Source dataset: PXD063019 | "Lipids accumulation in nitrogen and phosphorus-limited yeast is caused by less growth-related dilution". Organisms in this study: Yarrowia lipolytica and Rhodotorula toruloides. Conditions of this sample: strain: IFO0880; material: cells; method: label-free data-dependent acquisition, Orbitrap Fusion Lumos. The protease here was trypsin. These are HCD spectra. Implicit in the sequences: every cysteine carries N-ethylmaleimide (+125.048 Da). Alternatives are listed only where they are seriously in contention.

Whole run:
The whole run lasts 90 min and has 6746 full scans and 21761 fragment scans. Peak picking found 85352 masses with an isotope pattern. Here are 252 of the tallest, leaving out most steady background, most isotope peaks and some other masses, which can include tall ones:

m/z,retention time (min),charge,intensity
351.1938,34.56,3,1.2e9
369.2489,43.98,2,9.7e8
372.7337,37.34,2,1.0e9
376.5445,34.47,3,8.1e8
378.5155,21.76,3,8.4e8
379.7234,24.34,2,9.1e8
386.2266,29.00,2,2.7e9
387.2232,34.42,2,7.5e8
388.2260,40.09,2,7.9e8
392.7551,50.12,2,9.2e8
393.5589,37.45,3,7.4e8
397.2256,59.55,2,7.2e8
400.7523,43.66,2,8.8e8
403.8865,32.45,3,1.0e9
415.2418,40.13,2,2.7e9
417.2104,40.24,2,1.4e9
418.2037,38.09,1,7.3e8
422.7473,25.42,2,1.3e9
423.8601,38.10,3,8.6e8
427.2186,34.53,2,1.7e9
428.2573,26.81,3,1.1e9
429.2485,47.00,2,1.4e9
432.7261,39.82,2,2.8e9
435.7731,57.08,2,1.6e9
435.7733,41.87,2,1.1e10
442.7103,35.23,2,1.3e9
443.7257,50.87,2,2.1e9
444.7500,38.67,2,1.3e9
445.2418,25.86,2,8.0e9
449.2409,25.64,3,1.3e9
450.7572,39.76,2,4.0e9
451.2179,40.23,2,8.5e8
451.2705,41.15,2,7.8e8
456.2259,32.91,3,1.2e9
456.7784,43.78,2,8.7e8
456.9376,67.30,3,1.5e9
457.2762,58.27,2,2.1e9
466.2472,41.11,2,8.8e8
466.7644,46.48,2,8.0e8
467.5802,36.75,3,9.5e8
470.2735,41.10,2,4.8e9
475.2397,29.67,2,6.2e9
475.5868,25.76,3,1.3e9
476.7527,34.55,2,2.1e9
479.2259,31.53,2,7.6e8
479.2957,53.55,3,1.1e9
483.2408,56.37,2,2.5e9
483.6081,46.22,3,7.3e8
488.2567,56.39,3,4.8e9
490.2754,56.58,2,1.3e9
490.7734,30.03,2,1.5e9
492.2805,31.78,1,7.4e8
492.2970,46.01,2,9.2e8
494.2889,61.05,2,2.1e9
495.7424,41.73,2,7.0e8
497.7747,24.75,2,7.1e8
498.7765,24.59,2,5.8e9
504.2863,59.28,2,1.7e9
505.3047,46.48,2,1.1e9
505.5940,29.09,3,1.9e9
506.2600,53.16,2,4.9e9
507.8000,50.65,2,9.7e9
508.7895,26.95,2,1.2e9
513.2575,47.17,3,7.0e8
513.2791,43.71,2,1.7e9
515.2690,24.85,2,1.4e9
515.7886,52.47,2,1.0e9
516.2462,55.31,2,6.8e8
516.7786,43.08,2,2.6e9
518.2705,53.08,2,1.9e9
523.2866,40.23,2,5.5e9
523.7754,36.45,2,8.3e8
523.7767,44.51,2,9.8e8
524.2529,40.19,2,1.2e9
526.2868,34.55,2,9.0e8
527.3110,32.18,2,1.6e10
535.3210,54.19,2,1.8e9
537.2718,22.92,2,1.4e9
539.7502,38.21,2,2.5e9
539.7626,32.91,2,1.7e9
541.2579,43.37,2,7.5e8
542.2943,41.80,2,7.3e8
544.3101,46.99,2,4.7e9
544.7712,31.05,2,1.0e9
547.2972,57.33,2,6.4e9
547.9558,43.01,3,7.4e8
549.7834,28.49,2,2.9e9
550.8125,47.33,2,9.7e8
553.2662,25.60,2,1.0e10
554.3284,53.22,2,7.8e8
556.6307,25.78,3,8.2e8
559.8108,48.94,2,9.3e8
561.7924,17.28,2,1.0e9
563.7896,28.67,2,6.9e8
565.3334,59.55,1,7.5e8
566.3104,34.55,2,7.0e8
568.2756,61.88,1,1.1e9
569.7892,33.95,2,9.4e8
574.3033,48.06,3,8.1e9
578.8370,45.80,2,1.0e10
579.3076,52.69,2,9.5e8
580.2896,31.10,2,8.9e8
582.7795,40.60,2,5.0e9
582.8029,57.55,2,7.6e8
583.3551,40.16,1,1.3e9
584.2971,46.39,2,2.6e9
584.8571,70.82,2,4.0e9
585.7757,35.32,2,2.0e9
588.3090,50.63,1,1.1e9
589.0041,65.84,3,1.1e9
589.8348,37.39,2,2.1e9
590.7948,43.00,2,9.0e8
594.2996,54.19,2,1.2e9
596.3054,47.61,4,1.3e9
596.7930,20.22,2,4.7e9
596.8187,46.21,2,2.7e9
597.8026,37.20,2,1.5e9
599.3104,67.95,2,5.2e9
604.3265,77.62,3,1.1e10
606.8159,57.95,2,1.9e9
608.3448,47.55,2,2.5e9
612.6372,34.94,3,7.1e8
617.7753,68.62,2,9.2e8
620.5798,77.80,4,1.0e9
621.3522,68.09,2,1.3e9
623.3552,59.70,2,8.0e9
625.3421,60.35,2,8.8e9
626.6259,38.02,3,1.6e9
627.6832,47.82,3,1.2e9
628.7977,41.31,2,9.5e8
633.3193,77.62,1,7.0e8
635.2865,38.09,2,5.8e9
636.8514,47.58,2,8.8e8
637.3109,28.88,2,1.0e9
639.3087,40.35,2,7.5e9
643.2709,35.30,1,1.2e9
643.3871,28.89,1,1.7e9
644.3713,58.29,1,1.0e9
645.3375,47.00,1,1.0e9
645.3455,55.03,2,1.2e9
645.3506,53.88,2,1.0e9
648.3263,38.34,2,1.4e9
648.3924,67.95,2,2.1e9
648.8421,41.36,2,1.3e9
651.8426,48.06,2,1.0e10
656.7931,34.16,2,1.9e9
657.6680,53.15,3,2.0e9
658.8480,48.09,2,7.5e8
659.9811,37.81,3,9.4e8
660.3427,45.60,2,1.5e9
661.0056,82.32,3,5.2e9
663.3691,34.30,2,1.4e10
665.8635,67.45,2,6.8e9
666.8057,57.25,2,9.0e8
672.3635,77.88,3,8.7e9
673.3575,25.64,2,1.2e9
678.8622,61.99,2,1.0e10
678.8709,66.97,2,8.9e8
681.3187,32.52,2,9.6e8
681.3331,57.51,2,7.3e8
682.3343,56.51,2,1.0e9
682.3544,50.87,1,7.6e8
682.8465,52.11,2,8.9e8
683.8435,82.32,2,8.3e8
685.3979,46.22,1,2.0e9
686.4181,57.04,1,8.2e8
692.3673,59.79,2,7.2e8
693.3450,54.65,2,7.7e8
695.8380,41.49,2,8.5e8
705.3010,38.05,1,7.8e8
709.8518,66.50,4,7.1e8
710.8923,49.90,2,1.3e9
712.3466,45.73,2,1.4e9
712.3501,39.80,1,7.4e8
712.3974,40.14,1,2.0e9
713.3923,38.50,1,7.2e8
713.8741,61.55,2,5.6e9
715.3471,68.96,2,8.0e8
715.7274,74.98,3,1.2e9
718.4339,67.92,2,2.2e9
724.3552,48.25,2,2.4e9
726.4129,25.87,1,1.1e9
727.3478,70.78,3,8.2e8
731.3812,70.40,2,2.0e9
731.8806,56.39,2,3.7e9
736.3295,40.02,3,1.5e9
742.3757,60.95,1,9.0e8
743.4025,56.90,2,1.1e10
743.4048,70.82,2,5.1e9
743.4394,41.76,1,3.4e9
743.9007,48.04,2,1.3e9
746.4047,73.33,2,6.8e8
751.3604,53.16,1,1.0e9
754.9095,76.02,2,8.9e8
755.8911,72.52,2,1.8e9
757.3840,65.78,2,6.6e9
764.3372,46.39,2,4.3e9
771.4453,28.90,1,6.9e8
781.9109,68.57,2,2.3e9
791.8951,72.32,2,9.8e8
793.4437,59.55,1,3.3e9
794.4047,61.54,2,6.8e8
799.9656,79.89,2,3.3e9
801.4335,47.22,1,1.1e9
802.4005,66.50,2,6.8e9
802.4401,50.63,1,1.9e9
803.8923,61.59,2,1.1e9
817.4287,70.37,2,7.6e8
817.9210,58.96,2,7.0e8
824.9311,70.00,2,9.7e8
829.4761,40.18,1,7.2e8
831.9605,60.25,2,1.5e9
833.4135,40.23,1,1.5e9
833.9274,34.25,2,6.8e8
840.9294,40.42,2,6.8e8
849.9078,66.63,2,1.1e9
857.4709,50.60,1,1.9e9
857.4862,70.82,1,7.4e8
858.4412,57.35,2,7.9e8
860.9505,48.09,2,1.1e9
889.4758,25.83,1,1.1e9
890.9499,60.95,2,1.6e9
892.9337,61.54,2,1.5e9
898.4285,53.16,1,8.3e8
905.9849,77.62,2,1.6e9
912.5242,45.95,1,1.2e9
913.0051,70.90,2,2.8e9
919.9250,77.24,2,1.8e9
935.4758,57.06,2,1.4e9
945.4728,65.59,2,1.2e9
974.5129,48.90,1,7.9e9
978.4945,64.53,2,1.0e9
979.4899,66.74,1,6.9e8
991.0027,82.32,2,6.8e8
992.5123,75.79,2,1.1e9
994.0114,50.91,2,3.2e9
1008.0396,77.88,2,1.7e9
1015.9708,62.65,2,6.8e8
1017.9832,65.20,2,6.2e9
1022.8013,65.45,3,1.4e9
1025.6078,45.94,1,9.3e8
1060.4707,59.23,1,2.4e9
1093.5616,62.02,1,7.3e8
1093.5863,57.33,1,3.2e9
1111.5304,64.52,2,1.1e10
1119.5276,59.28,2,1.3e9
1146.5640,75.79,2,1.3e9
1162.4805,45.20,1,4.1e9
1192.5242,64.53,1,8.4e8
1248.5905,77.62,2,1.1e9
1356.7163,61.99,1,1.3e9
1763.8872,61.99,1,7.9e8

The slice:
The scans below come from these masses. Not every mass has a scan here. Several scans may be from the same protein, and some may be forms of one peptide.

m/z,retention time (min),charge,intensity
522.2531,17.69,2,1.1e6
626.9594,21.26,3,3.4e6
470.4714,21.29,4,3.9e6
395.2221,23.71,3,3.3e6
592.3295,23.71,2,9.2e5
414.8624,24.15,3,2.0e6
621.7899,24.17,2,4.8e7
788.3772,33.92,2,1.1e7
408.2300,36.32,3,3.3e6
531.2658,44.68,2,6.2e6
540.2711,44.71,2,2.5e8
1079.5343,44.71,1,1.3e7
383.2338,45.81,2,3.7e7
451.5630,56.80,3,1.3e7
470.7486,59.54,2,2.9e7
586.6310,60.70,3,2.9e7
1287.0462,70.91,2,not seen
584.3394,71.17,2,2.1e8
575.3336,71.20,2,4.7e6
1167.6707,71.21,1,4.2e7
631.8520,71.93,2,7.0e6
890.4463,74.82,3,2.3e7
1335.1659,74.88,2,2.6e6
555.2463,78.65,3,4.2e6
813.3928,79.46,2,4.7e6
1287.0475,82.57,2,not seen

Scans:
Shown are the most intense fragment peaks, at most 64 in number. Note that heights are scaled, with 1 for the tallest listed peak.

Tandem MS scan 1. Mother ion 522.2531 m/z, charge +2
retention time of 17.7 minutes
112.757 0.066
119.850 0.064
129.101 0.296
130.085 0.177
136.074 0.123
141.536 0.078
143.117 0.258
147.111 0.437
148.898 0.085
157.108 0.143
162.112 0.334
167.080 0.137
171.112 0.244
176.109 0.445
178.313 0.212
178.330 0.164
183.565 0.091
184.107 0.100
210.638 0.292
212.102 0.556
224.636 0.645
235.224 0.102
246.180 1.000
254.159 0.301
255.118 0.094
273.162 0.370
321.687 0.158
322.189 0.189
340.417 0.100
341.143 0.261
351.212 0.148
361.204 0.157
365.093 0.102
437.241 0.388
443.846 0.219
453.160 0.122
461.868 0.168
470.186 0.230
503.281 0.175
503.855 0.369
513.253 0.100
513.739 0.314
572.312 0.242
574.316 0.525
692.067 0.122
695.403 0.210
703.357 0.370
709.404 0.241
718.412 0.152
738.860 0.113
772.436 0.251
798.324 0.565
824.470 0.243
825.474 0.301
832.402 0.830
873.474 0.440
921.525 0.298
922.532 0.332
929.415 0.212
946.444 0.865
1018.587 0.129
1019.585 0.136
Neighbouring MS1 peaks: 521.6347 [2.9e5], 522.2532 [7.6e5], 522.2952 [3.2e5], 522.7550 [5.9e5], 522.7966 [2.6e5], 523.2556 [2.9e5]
Possible peptides: {"PNEEAAADVK": 0.99}
Protein: 2-oxoglutarate dehydrogenase, mitochondrial (AAT19DRAFT_10007, A0A2T0A1L1)
Fragment assignments: 147.111 [y1+], 246.180 [y2+], 361.204 [y3+], 503.281 [y5+], 574.316 [y6+], 703.357 [y7+], 832.402 [y8+], 946.444 [y9+], 212.102 [b2+], 341.143 [b3+], 470.186 [b4+], 798.324 [b8+], 129.101 [y1-H2O+], 130.085 [y1-NH3+], 929.415 [y9-NH3+], 453.160 [b4-NH3+], 184.107 [a2+], 513.253 [parent-H2O++], 513.739 [parent-NH3++]

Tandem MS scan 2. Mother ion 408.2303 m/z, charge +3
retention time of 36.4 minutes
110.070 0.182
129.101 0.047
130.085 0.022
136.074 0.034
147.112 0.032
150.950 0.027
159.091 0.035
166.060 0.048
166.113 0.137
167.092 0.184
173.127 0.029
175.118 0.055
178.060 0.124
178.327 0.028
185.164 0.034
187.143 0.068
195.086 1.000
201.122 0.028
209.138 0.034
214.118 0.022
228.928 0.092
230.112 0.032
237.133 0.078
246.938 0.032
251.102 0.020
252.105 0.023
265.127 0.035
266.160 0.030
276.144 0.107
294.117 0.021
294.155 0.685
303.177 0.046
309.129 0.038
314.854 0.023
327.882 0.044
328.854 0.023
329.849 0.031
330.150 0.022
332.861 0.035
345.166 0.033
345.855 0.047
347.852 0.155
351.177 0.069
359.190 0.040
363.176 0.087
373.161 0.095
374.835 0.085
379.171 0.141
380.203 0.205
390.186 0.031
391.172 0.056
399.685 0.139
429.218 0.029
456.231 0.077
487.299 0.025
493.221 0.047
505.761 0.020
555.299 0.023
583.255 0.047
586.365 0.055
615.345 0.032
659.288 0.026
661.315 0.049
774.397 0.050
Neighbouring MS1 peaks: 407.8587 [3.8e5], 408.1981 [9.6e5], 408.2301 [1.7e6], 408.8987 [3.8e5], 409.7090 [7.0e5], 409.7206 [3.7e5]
Possible peptides: {"LVVHLSGSAPDK": 0.90}
Protein: RHTO0S06e06546g1_1 (RHTO0S_06e06546g, A0A061AX55)
Fragment assignments: 147.112 [y1+], 359.190 [y3+], 661.315 [y7+], 774.397 [y8+], 456.231 [y9++], 505.761 [y10++], 555.299 [y11++], 129.101 [y1-H2O+], 130.085 [y1-NH3+], 185.164 [a2+], 110.070 [Imm-H]

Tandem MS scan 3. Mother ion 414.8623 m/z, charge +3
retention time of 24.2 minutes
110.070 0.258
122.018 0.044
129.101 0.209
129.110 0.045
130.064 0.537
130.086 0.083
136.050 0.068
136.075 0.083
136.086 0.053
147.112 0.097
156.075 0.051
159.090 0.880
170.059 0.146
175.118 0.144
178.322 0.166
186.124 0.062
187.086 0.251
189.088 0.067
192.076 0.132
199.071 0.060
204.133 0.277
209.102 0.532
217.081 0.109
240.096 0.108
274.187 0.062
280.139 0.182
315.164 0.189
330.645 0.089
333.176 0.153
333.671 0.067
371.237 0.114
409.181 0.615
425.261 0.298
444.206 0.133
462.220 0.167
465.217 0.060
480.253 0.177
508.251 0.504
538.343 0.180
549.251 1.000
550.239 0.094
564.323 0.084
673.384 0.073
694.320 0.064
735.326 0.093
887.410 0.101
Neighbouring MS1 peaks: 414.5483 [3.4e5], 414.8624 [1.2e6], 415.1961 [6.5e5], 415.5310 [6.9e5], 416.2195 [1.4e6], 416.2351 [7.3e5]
Possible peptides: {"AHAEVWSEEGK": 0.99}
Protein: FHA domain-containing protein (FGENESH: predicted gene_13.219, A0A0K3CNH3)
Fragment assignments: 147.112 [y1+], 204.133 [y2+], 333.176 [y3+], 462.220 [y4+], 549.251 [y5+], 735.326 [y6+], 209.102 [b2+], 280.139 [b3+], 409.181 [b4+], 508.251 [b5+], 694.320 [b6+], 129.101 [y1-H2O+], 130.086 [y1-NH3+], 186.124 [y2-H2O+], 315.164 [y3-H2O+], 444.206 [y4-H2O+], 480.253 [a5+], 189.088 [int SE-CO], 199.071 [int SE-H2O], 217.081 [int SE], 110.070 [Imm-H], 159.090 [Imm-W]

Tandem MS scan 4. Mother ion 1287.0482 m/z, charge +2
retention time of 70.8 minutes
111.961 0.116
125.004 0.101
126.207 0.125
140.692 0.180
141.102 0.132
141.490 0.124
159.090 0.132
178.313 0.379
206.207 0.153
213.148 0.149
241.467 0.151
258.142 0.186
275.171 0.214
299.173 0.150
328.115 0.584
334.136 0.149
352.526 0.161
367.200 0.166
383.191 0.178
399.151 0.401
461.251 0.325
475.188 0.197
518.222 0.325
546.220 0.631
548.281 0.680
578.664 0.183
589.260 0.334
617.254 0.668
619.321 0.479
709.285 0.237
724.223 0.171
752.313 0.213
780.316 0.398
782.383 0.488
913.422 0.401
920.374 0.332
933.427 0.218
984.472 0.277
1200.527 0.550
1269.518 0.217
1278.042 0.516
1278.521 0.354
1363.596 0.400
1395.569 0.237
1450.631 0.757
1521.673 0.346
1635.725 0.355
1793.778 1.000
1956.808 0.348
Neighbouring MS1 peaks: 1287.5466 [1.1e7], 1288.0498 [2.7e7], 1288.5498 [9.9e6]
Possible peptides: {"APDDFAYGTNASYSEAMYASWQK": 0.99}
Protein: 2-oxoglutarate dehydrogenase, mitochondrial (AAT19DRAFT_10007, A0A2T0A1L1)
Fragment assignments: 275.171 [y2+], 461.251 [y3+], 548.281 [y4+], 619.321 [y5+], 782.383 [y6+], 913.422 [y7+], 984.472 [y8+], 1200.527 [y10+], 1363.596 [y11+], 1450.631 [y12+], 1521.673 [y13+], 1635.725 [y14+], 1793.778 [y16+], 399.151 [b4+], 546.220 [b5+], 617.254 [b6+], 780.316 [b7+], 258.142 [y2-NH3+], 920.374 [b9-H2O+], 141.102 [a2+], 518.222 [a5+], 589.260 [a6+], 1278.042 [parent-H2O++], 1278.521 [parent-NH3++], 328.115 [int PDD], 709.285 [int PDDFAY], 159.090 [Imm-W]

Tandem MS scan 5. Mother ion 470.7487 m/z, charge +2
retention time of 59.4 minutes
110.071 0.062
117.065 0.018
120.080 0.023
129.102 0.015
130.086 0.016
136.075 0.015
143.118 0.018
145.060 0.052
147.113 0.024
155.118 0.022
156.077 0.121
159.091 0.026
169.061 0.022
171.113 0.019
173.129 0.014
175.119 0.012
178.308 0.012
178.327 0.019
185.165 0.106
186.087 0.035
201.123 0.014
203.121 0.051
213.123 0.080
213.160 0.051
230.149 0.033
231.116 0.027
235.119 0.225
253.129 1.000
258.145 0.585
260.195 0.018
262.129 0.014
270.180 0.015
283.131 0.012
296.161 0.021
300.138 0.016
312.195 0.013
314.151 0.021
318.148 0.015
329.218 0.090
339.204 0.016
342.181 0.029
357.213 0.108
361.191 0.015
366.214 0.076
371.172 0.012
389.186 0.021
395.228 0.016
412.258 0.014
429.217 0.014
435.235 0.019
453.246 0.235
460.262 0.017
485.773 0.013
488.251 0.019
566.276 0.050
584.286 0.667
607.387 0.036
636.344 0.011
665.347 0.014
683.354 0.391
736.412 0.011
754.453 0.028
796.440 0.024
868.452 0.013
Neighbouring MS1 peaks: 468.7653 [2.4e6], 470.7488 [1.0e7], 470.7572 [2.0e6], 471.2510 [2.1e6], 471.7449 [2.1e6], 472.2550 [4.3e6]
Possible peptides: {"SGLVMSLPH": 0.99}
Protein: 2-oxoglutarate dehydrogenase, mitochondrial (AAT19DRAFT_10007, A0A2T0A1L1)
Fragment assignments: 156.077 [y1+], 253.129 [y2+], 366.214 [y3+], 453.246 [y4+], 584.286 [y5+], 683.354 [y6+], 342.181 [y6++], 796.440 [y7+], 145.060 [b2+], 258.145 [b3+], 357.213 [b4+], 488.251 [b5+], 235.119 [y2-H2O+], 435.235 [y4-H2O+], 566.276 [y5-H2O+], 665.347 [y6-H2O+], 339.204 [b4-H2O+], 117.065 [a2+], 230.149 [a3+], 329.218 [a4+], 460.262 [a5+], 143.118 [int GL-CO], 171.113 [int GL], 173.129 [int SL-CO], 185.165 [int LV-CO], 201.123 [int SL], 203.121 [int VM-CO], 213.160 [int LV], 231.116 [int VM], 270.180 [int GLV], 300.138 [int VMS-H2O], 318.148 [int VMS], 429.217 [int MSLP], 110.071 [Imm-H]

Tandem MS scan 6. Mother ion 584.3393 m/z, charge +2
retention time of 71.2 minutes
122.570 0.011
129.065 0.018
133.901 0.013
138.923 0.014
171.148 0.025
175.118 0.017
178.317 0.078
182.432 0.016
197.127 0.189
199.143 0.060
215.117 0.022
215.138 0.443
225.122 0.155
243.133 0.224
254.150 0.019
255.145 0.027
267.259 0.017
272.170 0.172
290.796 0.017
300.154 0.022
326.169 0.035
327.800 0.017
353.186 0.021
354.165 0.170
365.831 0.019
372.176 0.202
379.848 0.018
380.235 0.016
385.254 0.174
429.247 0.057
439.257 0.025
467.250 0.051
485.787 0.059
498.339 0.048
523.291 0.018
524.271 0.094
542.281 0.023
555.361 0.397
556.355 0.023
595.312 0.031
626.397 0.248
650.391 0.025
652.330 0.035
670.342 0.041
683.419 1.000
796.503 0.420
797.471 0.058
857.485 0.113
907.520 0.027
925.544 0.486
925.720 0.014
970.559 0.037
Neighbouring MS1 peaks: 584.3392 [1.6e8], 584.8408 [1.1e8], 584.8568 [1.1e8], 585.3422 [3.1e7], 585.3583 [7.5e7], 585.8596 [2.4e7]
Possible peptides: {"EIELGAGILPR": 0.99}
Protein: 2-oxoglutarate dehydrogenase, mitochondrial (AAT19DRAFT_10007, A0A2T0A1L1)
Fragment assignments: 175.118 [y1+], 272.170 [y2+], 385.254 [y3+], 498.339 [y4+], 555.361 [y5+], 626.397 [y6+], 683.419 [y7+], 796.503 [y8+], 925.544 [y9+], 243.133 [b2+], 372.176 [b3+], 542.281 [b5+], 670.342 [b7+], 255.145 [y2-NH3+], 225.122 [b2-H2O+], 354.165 [b3-H2O+], 467.250 [b4-H2O+], 524.271 [b5-H2O+], 595.312 [b6-H2O+], 652.330 [b7-H2O+], 215.138 [a2+], 129.065 [int GA], 300.154 [int ELG]

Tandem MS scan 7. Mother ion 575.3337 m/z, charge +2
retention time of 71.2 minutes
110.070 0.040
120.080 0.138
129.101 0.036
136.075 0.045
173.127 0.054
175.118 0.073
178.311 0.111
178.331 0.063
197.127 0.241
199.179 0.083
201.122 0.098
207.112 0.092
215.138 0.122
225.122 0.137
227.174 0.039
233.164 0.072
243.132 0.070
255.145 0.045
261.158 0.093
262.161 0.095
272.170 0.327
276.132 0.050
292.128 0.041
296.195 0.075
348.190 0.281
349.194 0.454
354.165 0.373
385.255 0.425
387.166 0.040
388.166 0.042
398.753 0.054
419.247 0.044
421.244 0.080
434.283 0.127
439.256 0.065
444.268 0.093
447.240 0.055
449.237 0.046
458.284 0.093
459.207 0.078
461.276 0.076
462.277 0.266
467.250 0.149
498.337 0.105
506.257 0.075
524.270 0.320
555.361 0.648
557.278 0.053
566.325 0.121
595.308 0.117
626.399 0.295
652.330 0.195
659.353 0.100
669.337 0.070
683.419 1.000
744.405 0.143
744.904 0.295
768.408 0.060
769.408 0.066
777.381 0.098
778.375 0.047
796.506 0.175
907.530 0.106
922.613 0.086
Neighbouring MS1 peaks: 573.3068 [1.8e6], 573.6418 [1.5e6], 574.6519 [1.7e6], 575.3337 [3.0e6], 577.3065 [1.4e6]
Possible peptides: {"EIE[-18.0106]LGAGILPR": 0.45, "E[-18.0106]IELGAGILPR": 0.45}
The fragments leave the site open.
Protein: 2-oxoglutarate dehydrogenase, mitochondrial (AAT19DRAFT_10007, A0A2T0A1L1)
Fragment assignments for the leading candidate: 175.118 [y1+], 272.170 [y2+], 385.255 [y3+], 498.337 [y4+], 555.361 [y5+], 626.399 [y6+], 683.419 [y7+], 796.506 [y8+], 398.753 [y8++], 907.530 [y9+], 243.132 [b2+], 354.165 [b3+], 467.250 [b4+], 524.270 [b5+], 595.308 [b6+], 652.330 [b7+], 255.145 [y2-NH3+], 225.122 [b2-H2O+], 449.237 [b4-H2O+], 506.257 [b5-H2O+], 215.138 [a2+], 439.256 [a4+], 566.325 [parent-H2O++], 199.179 [int IL-CO], 227.174 [int IL]

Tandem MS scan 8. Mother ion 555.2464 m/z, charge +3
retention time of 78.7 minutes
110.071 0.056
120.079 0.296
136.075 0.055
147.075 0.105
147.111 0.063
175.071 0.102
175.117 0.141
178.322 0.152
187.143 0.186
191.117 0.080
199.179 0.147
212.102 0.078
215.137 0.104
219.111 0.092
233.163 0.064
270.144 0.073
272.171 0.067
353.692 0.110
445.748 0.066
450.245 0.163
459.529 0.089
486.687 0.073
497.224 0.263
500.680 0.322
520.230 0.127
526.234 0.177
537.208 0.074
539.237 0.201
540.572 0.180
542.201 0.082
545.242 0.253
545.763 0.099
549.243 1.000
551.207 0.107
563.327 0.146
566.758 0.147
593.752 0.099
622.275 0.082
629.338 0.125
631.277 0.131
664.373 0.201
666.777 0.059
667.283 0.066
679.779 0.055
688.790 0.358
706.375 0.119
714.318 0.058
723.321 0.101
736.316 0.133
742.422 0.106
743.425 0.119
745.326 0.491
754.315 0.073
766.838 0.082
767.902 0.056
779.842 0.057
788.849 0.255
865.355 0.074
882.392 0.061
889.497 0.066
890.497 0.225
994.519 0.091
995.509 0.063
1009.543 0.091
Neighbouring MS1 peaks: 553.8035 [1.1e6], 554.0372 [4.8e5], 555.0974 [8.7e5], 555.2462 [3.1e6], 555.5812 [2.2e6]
Possible peptides: {"SSLDEFGPETLFQR plus a calcium ion in place of two protons (+37.947 Da), site not determined": 0.90}
Protein: 2-oxoglutarate dehydrogenase, mitochondrial (AAT19DRAFT_10007, A0A2T0A1L1)
Fragment assignments: 175.117 [y1+], 450.245 [y3+], 563.327 [y4+], 664.373 [y5+], 566.758 [y9++], 631.277 [y10++], 688.790 [y11++], 459.529 [y11+++], 745.326 [y12++], 497.224 [y12+++], 788.849 [y13++], 526.234 [y13+++], 175.071 [b2+], 736.316 [b7+], 622.275 [y10-H2O++], 679.779 [y11-H2O++], 779.842 [y13-H2O++], 270.144 [b3-H2O+], 147.075 [a2+], 549.243 [parent-H2O+++], 187.143 [int TL-CO], 215.137 [int TL], 120.079 [Imm-F]

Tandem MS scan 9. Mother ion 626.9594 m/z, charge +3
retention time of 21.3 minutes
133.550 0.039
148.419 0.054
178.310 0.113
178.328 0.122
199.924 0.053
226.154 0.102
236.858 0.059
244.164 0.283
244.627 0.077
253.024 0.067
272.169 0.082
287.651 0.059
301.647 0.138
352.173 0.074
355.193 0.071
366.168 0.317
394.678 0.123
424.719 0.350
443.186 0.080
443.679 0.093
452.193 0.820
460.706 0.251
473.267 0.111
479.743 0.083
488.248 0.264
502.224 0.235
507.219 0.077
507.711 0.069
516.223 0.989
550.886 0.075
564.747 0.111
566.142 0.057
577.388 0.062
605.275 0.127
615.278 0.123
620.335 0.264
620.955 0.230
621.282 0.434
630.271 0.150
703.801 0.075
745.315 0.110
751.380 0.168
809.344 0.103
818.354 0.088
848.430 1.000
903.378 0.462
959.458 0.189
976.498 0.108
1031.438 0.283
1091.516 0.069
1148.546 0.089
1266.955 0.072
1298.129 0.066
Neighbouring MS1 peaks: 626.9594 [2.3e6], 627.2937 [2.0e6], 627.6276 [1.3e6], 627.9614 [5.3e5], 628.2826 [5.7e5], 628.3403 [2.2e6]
Possible peptides: {"RHGHNEGDQPMFTQPK": 0.99}
Protein: 2-oxoglutarate dehydrogenase, mitochondrial (AAT19DRAFT_10007, A0A2T0A1L1)
Fragment assignments: 244.164 [y2+], 473.267 [y4+], 620.335 [y5+], 751.380 [y6+], 848.430 [y7+], 424.719 [y7++], 976.498 [y8+], 1091.516 [y9+], 1148.546 [y10+], 488.248 [b4+], 244.627 [b4++], 301.647 [b5++], 366.168 [b6++], 394.678 [b7++], 903.378 [b8+], 452.193 [b8++], 1031.438 [b9+], 516.223 [b9++], 564.747 [b10++], 630.271 [b11++], 703.801 [b12++], 818.354 [b14++], 226.154 [y2-H2O+], 355.193 [y3-NH3+], 959.458 [y8-NH3+], 479.743 [y8-H2O++], 443.186 [b8-H2O++], 443.679 [b8-NH3++], 507.219 [b9-H2O++], 507.711 [b9-NH3++], 745.315 [b13-H2O++], 809.344 [b14-H2O++], 620.955 [parent-H2O+++], 621.282 [parent-NH3+++], 605.275 [int PMFTQ]

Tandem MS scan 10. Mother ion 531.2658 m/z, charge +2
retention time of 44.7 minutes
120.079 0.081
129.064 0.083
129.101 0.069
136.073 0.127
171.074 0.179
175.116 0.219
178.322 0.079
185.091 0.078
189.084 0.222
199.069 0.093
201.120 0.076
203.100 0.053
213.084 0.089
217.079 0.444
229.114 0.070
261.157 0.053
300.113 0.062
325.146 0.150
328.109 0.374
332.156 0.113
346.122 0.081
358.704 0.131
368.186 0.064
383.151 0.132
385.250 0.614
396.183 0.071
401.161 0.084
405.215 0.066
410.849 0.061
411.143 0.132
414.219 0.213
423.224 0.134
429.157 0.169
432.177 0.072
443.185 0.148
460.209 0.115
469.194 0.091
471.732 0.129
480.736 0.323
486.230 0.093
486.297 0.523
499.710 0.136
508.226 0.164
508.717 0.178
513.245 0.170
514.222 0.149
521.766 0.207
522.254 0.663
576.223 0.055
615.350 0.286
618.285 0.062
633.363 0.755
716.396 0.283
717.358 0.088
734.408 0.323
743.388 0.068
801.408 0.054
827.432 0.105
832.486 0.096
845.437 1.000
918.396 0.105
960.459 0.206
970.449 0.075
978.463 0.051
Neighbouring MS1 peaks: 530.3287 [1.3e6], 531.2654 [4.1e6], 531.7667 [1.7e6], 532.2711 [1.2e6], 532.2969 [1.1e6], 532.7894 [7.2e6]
Possible peptides: {"TDET[-18.0106]FTPLR": 0.70, "TDE[-18.0106]TFTPLR": 0.20}
The fragments leave the site open.
Protein: 2-oxoglutarate dehydrogenase, mitochondrial (AAT19DRAFT_10007, A0A2T0A1L1)
Fragment assignments for the leading candidate: 175.116 [y1+], 385.250 [y3+], 486.297 [y4+], 633.363 [y5+], 716.396 [y6+], 358.704 [y6++], 845.437 [y7+], 423.224 [y7++], 960.459 [y8+], 480.736 [y8++], 217.079 [b2+], 346.122 [b3+], 429.157 [b4+], 576.223 [b5+], 615.350 [y5-H2O+], 827.432 [y7-H2O+], 414.219 [y7-H2O++], 471.732 [y8-H2O++], 199.069 [b2-H2O+], 328.109 [b3-H2O+], 411.143 [b4-H2O+], 189.084 [a2+], 401.161 [a4+], 522.254 [parent-H2O++], 185.091 [int ET[-18.0106]-CO], 213.084 [int ET[-18.0106]], 332.156 [int T[-18.0106]FT], 120.079 [Imm-F]

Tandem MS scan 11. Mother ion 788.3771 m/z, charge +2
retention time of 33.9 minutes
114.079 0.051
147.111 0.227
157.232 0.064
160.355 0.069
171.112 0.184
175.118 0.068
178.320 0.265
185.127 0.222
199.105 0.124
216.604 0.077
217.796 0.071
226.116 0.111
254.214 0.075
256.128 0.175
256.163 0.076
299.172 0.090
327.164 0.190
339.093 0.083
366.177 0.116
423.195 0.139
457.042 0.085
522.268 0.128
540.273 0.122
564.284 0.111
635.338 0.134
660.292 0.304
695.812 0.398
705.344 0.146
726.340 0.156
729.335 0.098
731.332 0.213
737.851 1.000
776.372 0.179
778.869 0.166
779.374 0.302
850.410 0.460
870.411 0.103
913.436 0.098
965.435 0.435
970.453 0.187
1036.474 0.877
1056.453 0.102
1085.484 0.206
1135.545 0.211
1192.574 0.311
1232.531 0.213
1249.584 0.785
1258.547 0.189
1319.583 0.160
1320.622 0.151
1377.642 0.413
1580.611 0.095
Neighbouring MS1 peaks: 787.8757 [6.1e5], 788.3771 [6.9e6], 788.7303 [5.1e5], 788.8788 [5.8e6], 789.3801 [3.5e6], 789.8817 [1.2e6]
Possible peptides: {"TPGAGGVADSQAGFGQR": 0.99}
Protein: FHA domain-containing protein (FGENESH: predicted gene_13.219, A0A0K3CNH3)
Fragment assignments: 175.118 [y1+], 564.284 [y5+], 850.410 [y8+], 965.435 [y9+], 1036.474 [y10+], 1135.545 [y11+], 1192.574 [y12+], 1249.584 [y13+], 1320.622 [y14+], 1377.642 [y15+], 737.851 [y16++], 199.105 [b2+], 256.128 [b3+], 327.164 [b4+], 540.273 [b7+], 726.340 [b9+], 729.335 [y16-NH3++], 366.177 [b5-H2O+], 423.195 [b6-H2O+], 522.268 [b7-H2O+], 171.112 [a2+], 299.172 [a4+], 779.374 [parent-H2O++], 226.116 [int PGA]

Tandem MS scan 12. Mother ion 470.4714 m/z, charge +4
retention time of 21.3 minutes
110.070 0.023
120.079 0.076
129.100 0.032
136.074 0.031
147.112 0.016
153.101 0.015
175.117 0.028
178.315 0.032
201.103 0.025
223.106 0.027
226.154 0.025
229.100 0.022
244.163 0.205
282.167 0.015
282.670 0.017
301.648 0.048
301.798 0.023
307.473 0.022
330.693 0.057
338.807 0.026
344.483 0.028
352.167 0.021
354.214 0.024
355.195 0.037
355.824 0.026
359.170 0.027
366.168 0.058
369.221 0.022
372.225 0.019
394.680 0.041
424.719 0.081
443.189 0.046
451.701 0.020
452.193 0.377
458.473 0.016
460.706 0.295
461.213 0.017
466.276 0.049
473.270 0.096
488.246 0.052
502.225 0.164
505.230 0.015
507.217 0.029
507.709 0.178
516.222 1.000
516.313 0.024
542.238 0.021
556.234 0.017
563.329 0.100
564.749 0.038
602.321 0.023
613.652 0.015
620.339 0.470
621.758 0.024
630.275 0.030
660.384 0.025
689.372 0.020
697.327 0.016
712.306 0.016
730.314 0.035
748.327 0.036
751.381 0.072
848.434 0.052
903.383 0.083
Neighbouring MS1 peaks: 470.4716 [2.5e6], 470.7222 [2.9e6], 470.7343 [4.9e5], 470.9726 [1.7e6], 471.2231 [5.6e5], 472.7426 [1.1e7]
The same neutral mass as scan 9, in a different charge state and at about the same time. Shared peaks include scan 9's b10++, b11++, y2+, y4+, y5+, y6+, y7+ and y7++.
Possible peptides: {"RHGHNEGDQPMFTQPK": 0.99}
Protein: 2-oxoglutarate dehydrogenase, mitochondrial (AAT19DRAFT_10007, A0A2T0A1L1)
Fragment assignments: 147.112 [y1+], 244.163 [y2+], 372.225 [y3+], 473.270 [y4+], 620.339 [y5+], 751.381 [y6+], 848.434 [y7+], 424.719 [y7++], 488.246 [b4+], 301.648 [b5++], 366.168 [b6++], 394.680 [b7++], 903.383 [b8+], 452.193 [b8++], 301.798 [b8+++], 516.222 [b9++], 344.483 [b9+++], 564.749 [b10++], 630.275 [b11++], 129.100 [y1-H2O+], 226.154 [y2-H2O+], 354.214 [y3-H2O+], 355.195 [y3-NH3+], 602.321 [y5-H2O+], 443.189 [b8-H2O++], 507.217 [b9-H2O++], 507.709 [b9-NH3++], 556.234 [b10-NH3++], 621.758 [b11-NH3++], 201.103 [int PM-CO], 229.100 [int PM], 110.070 [Imm-H], 120.079 [Imm-F]

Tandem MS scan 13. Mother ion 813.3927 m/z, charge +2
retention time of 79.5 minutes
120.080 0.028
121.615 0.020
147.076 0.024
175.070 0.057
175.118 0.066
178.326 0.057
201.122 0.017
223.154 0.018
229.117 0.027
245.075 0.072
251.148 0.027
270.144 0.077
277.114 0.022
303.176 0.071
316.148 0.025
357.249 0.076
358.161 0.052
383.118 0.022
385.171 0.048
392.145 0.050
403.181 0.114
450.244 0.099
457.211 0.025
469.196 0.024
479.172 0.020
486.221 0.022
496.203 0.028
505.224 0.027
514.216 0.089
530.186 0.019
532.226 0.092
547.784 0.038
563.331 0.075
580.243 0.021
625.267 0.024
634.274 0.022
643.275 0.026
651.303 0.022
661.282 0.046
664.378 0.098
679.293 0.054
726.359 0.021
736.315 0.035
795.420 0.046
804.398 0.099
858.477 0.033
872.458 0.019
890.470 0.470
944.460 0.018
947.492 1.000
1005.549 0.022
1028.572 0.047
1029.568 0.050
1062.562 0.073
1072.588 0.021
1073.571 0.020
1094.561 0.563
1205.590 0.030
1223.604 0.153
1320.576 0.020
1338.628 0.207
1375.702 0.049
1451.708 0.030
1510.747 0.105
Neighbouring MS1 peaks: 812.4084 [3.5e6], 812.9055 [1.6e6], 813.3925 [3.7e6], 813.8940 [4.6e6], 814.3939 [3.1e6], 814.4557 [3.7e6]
Against scan 8, this peptide measures about 37.95 Da lighter. Shared peaks include scan 8's b2+, b7+, y1+, y3+, y4+ and y5+. Moved by the same mass, divided by the ion's charge: that scan's y9++ to 547.784, y12++ to 726.359.
Possible peptides: {"SSLDEFGPETLFQR": 0.99}
Protein: 2-oxoglutarate dehydrogenase, mitochondrial (AAT19DRAFT_10007, A0A2T0A1L1)
Fragment assignments: 175.118 [y1+], 303.176 [y2+], 450.244 [y3+], 563.331 [y4+], 664.378 [y5+], 890.470 [y7+], 947.492 [y8+], 1094.561 [y9+], 547.784 [y9++], 1223.604 [y10+], 1338.628 [y11+], 1451.708 [y12+], 726.359 [y12++], 175.070 [b2+], 403.181 [b4+], 532.226 [b5+], 679.293 [b6+], 736.315 [b7+], 872.458 [y7-H2O+], 1205.590 [y10-H2O+], 270.144 [b3-H2O+], 385.171 [b4-H2O+], 514.216 [b5-H2O+], 661.282 [b6-H2O+], 147.076 [a2+], 201.122 [int SL], 229.117 [int LD], 245.075 [int DE], 316.148 [int SLD], 358.161 [int LDE], 392.145 [int DEF], 120.080 [Imm-F]

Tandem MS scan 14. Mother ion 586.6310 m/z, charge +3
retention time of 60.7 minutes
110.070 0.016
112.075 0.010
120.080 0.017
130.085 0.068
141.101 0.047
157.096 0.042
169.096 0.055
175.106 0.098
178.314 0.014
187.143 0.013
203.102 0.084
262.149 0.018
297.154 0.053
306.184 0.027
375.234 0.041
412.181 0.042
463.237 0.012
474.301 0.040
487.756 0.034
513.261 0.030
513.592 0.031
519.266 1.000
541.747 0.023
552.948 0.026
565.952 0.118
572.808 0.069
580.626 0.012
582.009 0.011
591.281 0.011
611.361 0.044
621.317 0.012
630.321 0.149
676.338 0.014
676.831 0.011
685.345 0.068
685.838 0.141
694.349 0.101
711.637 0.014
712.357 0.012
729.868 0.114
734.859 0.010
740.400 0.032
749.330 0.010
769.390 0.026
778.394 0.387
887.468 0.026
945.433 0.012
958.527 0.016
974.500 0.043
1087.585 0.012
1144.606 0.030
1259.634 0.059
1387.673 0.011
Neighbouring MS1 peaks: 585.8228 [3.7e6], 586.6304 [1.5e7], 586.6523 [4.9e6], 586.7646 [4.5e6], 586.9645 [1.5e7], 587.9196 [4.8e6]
Possible peptides: {"TTPAQN[+0.9840]GLSFEHVLSR": 0.99}
Protein: FHA domain-containing protein (FGENESH: predicted gene_13.219, A0A0K3CNH3)
Fragment assignments: 262.149 [y2+], 375.234 [y3+], 474.301 [y4+], 611.361 [y5+], 306.184 [y5++], 740.400 [y6+], 887.468 [y7+], 974.500 [y8+], 487.756 [y8++], 1087.585 [y9+], 1144.606 [y10+], 572.808 [y10++], 1259.634 [y11+], 630.321 [y11++], 694.349 [y12++], 729.868 [y13++], 778.394 [y14++], 519.266 [y14+++], 552.948 [y15+++], 203.102 [b2+], 621.317 [y11-H2O++], 685.345 [y12-H2O++], 685.838 [y12-NH3++], 769.390 [y14-H2O++], 175.106 [a2+], 580.626 [parent-H2O+++], 141.101 [int PA-CO], 169.096 [int PA], 297.154 [int PAQ], 412.181 [int PAQN[+0.9840]], 110.070 [Imm-H], 120.080 [Imm-F]

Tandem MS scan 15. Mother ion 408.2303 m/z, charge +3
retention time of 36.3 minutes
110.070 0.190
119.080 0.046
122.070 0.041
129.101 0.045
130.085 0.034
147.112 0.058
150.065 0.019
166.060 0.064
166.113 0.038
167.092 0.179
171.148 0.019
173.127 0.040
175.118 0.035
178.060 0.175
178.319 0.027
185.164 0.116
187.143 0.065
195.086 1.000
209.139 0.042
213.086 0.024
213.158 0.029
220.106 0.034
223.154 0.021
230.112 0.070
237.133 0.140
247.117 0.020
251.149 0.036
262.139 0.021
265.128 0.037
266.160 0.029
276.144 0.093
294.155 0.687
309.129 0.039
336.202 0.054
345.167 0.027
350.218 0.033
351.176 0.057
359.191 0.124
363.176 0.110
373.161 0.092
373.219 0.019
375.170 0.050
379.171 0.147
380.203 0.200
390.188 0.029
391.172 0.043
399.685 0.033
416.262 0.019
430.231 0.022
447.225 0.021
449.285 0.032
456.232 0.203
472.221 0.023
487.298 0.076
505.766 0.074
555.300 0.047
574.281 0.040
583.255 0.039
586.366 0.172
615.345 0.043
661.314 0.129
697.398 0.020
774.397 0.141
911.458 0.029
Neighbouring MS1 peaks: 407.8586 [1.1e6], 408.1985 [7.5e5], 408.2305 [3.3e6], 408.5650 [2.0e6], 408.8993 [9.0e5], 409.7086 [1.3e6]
The same precursor as scan 2 and at about the same time. Shared peaks include that scan's y1+, y3+, y7+, y8+, y9++, y10++ and y11++.
Possible peptides: {"LVVHLSGSAPDK": 0.99}
Protein: RHTO0S06e06546g1_1 (RHTO0S_06e06546g, A0A061AX55)
Fragment assignments: 147.112 [y1+], 262.139 [y2+], 359.191 [y3+], 430.231 [y4+], 574.281 [y6+], 661.314 [y7+], 774.397 [y8+], 911.458 [y9+], 456.232 [y9++], 505.766 [y10++], 555.300 [y11++], 213.158 [b2+], 449.285 [b4+], 129.101 [y1-H2O+], 130.085 [y1-NH3+], 447.225 [y9-H2O++], 185.164 [a2+], 336.202 [int VVH], 350.218 [int VHL], 110.070 [Imm-H]

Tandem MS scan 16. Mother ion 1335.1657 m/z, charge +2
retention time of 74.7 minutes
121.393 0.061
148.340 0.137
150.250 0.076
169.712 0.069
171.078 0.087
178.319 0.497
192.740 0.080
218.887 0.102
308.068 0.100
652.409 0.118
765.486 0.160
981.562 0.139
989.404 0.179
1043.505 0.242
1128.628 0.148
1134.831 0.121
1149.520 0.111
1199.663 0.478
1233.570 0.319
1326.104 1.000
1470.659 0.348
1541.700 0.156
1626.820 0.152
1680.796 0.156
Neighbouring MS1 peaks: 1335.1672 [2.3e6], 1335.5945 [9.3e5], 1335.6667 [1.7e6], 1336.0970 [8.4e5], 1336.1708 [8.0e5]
Possible peptides: {"KPIEAILSEFAPSQDPNEEAAADVK": 0.90}
Protein: 2-oxoglutarate dehydrogenase, mitochondrial (AAT19DRAFT_10007, A0A2T0A1L1)
Fragment assignments: 1043.505 [y10+], 1470.659 [y14+], 1541.700 [y15+], 652.409 [b6+], 765.486 [b7+], 981.562 [b9+], 1128.628 [b10+], 1199.663 [b11+], 1626.820 [b15+]

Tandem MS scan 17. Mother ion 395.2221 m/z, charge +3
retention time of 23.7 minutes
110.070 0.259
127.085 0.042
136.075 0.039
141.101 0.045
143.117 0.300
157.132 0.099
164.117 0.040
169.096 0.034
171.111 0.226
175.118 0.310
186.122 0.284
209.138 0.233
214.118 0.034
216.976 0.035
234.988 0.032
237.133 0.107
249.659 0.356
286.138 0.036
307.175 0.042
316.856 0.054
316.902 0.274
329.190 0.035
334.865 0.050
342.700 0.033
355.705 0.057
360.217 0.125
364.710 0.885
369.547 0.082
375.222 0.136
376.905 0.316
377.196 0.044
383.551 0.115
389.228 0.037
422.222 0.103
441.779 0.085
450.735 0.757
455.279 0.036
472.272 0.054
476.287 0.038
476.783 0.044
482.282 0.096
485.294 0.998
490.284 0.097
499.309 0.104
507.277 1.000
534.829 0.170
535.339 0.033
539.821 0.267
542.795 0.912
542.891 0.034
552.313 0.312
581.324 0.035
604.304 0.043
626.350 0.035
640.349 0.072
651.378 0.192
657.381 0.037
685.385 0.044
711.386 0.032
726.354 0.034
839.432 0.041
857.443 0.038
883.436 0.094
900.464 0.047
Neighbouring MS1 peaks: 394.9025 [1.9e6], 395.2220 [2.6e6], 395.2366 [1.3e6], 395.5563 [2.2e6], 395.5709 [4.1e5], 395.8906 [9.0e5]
Possible peptides: {"VAIGDAGTPARR": 0.99}
Protein: Myosin-binding domain-containing protein (FGENESH: predicted gene_2.281, A0A0K3CDJ2)
Fragment assignments: 175.118 [y1+], 499.309 [y4+], 657.381 [y6+], 329.190 [y6++], 364.710 [y7++], 422.222 [y8++], 900.464 [y9+], 450.735 [y9++], 507.277 [y10++], 542.795 [y11++], 171.111 [b2+], 482.282 [y4-NH3+], 640.349 [y6-NH3+], 711.386 [y7-NH3+], 355.705 [y7-H2O++], 883.436 [y9-NH3+], 143.117 [a2+], 141.101 [int PA-CO], 169.096 [int PA], 286.138 [int IGD]

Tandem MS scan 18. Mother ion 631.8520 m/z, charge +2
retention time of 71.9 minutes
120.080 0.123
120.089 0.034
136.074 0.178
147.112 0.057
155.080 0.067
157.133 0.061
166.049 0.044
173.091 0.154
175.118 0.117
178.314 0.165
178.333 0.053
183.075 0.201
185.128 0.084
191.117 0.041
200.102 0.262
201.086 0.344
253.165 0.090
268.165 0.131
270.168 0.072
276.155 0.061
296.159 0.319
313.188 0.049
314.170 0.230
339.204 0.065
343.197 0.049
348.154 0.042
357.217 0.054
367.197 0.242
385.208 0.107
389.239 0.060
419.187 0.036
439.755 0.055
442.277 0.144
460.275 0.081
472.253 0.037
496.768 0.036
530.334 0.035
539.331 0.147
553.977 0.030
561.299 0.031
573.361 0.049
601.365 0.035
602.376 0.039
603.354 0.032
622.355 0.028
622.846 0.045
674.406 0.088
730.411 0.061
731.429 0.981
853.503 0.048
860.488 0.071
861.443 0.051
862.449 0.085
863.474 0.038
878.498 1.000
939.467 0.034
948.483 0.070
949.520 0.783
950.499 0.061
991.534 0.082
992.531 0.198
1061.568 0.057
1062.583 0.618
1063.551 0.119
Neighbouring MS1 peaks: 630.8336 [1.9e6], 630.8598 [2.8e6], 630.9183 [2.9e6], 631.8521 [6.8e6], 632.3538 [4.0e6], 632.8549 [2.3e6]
Possible peptides: {"EALAFGTLALEK": 0.99}
Protein: 2-oxoglutarate dehydrogenase, mitochondrial (AAT19DRAFT_10007, A0A2T0A1L1)
Fragment assignments: 147.112 [y1+], 276.155 [y2+], 389.239 [y3+], 460.275 [y4+], 573.361 [y5+], 674.406 [y6+], 731.429 [y7+], 878.498 [y8+], 439.755 [y8++], 201.086 [b2+], 314.170 [b3+], 385.208 [b4+], 357.217 [y7-H2O++], 860.488 [y8-H2O+], 183.075 [b2-H2O+], 296.159 [b3-H2O+], 367.197 [b4-H2O+], 173.091 [a2+], 622.846 [parent-H2O++], 157.133 [int AL-CO], 185.128 [int AL], 343.197 [int GTLA], 120.080 [Imm-F]

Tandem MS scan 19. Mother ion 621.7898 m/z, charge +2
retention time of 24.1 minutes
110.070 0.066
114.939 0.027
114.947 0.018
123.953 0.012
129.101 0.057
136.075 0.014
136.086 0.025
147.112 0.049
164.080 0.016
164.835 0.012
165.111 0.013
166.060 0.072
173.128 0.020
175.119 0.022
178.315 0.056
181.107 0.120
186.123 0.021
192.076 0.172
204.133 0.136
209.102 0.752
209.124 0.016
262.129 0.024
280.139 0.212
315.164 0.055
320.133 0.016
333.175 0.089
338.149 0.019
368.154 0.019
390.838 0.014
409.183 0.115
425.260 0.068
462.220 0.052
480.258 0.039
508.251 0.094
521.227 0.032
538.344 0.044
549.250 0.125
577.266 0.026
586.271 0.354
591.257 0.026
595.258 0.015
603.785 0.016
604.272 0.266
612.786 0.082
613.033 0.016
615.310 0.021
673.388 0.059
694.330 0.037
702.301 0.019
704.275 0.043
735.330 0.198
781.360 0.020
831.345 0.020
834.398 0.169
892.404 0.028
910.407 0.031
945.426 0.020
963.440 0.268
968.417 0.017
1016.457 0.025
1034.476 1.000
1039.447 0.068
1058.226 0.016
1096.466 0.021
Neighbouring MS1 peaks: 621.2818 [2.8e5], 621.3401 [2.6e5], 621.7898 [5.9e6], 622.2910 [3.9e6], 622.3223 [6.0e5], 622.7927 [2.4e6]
The same neutral mass as scan 3, in a different charge state and at about the same time. Recurring here: that scan's b5+, b6+, y1+, y2+, y3+, y4+, y5+ and y6+.
Possible peptides: {"AHAEVWSEEGK": 0.99}
Protein: FHA domain-containing protein (FGENESH: predicted gene_13.219, A0A0K3CNH3)
Fragment assignments: 147.112 [y1+], 204.133 [y2+], 333.175 [y3+], 462.220 [y4+], 549.250 [y5+], 735.330 [y6+], 834.398 [y7+], 963.440 [y8+], 1034.476 [y9+], 586.271 [y10++], 209.102 [b2+], 280.139 [b3+], 409.183 [b4+], 508.251 [b5+], 694.330 [b6+], 781.360 [b7+], 910.407 [b8+], 1039.447 [b9+], 1096.466 [b10+], 129.101 [y1-H2O+], 186.123 [y2-H2O+], 315.164 [y3-H2O+], 945.426 [y8-H2O+], 1016.457 [y9-H2O+], 577.266 [y10-H2O++], 262.129 [b3-H2O+], 181.107 [a2+], 480.258 [a5+], 612.786 [parent-H2O++], 110.070 [Imm-H]

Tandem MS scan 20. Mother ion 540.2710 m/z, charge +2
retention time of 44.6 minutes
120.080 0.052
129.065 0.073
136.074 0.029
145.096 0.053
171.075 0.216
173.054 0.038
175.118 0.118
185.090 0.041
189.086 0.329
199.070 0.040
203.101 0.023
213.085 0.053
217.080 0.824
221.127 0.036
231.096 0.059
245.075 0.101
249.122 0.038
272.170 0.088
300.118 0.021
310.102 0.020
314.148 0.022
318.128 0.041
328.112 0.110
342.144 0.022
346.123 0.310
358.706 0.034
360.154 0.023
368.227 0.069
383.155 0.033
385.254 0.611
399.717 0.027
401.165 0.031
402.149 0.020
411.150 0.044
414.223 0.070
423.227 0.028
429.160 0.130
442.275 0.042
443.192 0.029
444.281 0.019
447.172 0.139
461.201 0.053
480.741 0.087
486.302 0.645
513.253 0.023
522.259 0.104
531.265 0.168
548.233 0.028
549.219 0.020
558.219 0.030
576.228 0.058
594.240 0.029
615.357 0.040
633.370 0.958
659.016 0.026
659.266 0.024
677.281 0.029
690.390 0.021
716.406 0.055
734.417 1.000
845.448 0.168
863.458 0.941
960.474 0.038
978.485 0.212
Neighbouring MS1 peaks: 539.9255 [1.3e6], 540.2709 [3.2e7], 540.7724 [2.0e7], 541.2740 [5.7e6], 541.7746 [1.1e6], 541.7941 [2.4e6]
Possible peptides: {"TDETFTPLR": 0.99}
Protein: 2-oxoglutarate dehydrogenase, mitochondrial (AAT19DRAFT_10007, A0A2T0A1L1)
Fragment assignments: 175.118 [y1+], 385.254 [y3+], 486.302 [y4+], 633.370 [y5+], 734.417 [y6+], 863.458 [y7+], 978.485 [y8+], 217.080 [b2+], 346.123 [b3+], 447.172 [b4+], 594.240 [b5+], 368.227 [y3-NH3+], 615.357 [y5-H2O+], 716.406 [y6-H2O+], 358.706 [y6-H2O++], 845.448 [y7-H2O+], 423.227 [y7-H2O++], 960.474 [y8-H2O+], 480.741 [y8-H2O++], 199.070 [b2-H2O+], 328.112 [b3-H2O+], 429.160 [b4-H2O+], 576.228 [b5-H2O+], 677.281 [b6-H2O+], 189.086 [a2+], 318.128 [a3+], 531.265 [parent-H2O++], 203.101 [int ET-CO], 213.085 [int ET-H2O], 221.127 [int TF-CO], 231.096 [int ET], 245.075 [int DE], 249.122 [int TF], 120.080 [Imm-F]

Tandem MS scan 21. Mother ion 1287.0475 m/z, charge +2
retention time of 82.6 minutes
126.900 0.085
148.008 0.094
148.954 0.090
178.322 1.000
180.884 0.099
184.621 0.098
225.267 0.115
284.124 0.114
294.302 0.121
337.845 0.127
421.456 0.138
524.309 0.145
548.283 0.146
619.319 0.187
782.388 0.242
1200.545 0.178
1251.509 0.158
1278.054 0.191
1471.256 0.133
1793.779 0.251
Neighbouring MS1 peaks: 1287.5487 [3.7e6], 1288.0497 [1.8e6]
The same precursor as scan 4, but 12 min later. Shared peaks include that scan's y4+, y5+, y6+, y10+ and y16+.
Possible peptides: {"APDDFAYGTNASYSEAMYASWQK": 0.90}
Protein: 2-oxoglutarate dehydrogenase, mitochondrial (AAT19DRAFT_10007, A0A2T0A1L1)
Fragment assignments: 548.283 [y4+], 619.319 [y5+], 782.388 [y6+], 1200.545 [y10+], 1793.779 [y16+], 284.124 [b3+], 1278.054 [parent-H2O++]

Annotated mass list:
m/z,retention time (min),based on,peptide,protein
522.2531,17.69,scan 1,PNEEAAADVK,"2-oxoglutarate dehydrogenase, mitochondrial (A0A2T0A1L1)"
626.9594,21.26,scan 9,RHGHNEGDQPMFTQPK,"2-oxoglutarate dehydrogenase, mitochondrial (A0A2T0A1L1)"
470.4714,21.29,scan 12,RHGHNEGDQPMFTQPK,"2-oxoglutarate dehydrogenase, mitochondrial (A0A2T0A1L1)"
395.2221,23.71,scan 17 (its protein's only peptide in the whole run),VAIGDAGTPARR,Myosin-binding domain-containing protein (A0A0K3CDJ2) (rests on one peptide)
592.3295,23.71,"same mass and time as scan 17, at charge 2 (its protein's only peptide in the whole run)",VAIGDAGTPARR,Myosin-binding domain-containing protein (A0A0K3CDJ2) (rests on one peptide)
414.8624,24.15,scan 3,AHAEVWSEEGK,FHA domain-containing protein (A0A0K3CNH3)
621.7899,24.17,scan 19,AHAEVWSEEGK,FHA domain-containing protein (A0A0K3CNH3)
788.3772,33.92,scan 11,TPGAGGVADSQAGFGQR,FHA domain-containing protein (A0A0K3CNH3)
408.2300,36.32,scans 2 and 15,LVVHLSGSAPDK,RHTO0S06e06546g1_1 (A0A061AX55)
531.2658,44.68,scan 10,TDET[-18.0106]FTPLR (site uncertain),"2-oxoglutarate dehydrogenase, mitochondrial (A0A2T0A1L1)"
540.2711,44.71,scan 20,TDETFTPLR,"2-oxoglutarate dehydrogenase, mitochondrial (A0A2T0A1L1)"
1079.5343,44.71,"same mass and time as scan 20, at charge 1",TDETFTPLR,"2-oxoglutarate dehydrogenase, mitochondrial (A0A2T0A1L1)"
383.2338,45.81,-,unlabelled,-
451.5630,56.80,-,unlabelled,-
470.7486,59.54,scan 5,SGLVMSLPH,"2-oxoglutarate dehydrogenase, mitochondrial (A0A2T0A1L1)"
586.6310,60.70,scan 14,TTPAQN[+0.9840]GLSFEHVLSR,FHA domain-containing protein (A0A0K3CNH3)
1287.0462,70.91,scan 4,APDDFAYGTNASYSEAMYASWQK,"2-oxoglutarate dehydrogenase, mitochondrial (A0A2T0A1L1)"
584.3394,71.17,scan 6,EIELGAGILPR,"2-oxoglutarate dehydrogenase, mitochondrial (A0A2T0A1L1)"
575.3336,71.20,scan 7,EIE[-18.0106]LGAGILPR (site uncertain),"2-oxoglutarate dehydrogenase, mitochondrial (A0A2T0A1L1)"
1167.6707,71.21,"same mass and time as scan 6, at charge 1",EIELGAGILPR,"2-oxoglutarate dehydrogenase, mitochondrial (A0A2T0A1L1)"
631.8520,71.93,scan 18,EALAFGTLALEK,"2-oxoglutarate dehydrogenase, mitochondrial (A0A2T0A1L1)"
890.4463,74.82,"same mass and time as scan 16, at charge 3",KPIEAILSEFAPSQDPNEEAAADVK,"2-oxoglutarate dehydrogenase, mitochondrial (A0A2T0A1L1)"
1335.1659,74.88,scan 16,KPIEAILSEFAPSQDPNEEAAADVK,"2-oxoglutarate dehydrogenase, mitochondrial (A0A2T0A1L1)"
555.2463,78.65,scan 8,"SSLDEFGPETLFQR and a calcium ion in place of two protons (+37.947 Da), position not fixed by the fragments","2-oxoglutarate dehydrogenase, mitochondrial (A0A2T0A1L1)"
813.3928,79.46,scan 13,SSLDEFGPETLFQR,"2-oxoglutarate dehydrogenase, mitochondrial (A0A2T0A1L1)"
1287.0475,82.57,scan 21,APDDFAYGTNASYSEAMYASWQK,"2-oxoglutarate dehydrogenase, mitochondrial (A0A2T0A1L1)"

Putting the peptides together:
- Scans 1, 4, 5, 6, 7, 8, 9, 10, 12, 13, 16, 18, 20 and 21: 9 peptides of 2-oxoglutarate dehydrogenase, mitochondrial (AAT19DRAFT_10007, A0A2T0A1L1). These scans cover residues 38-60, 168-178, 310-334, 495-510, 642-653, 680-688, 757-765 and 851-864 of its 1020 residues.
- Scans 3, 11, 14 and 19: 3 peptides of FHA domain-containing protein (FGENESH: predicted gene_13.219, A0A0K3CNH3). These scans cover residues 29-45, 137-147 and 242-257 of its 778 residues.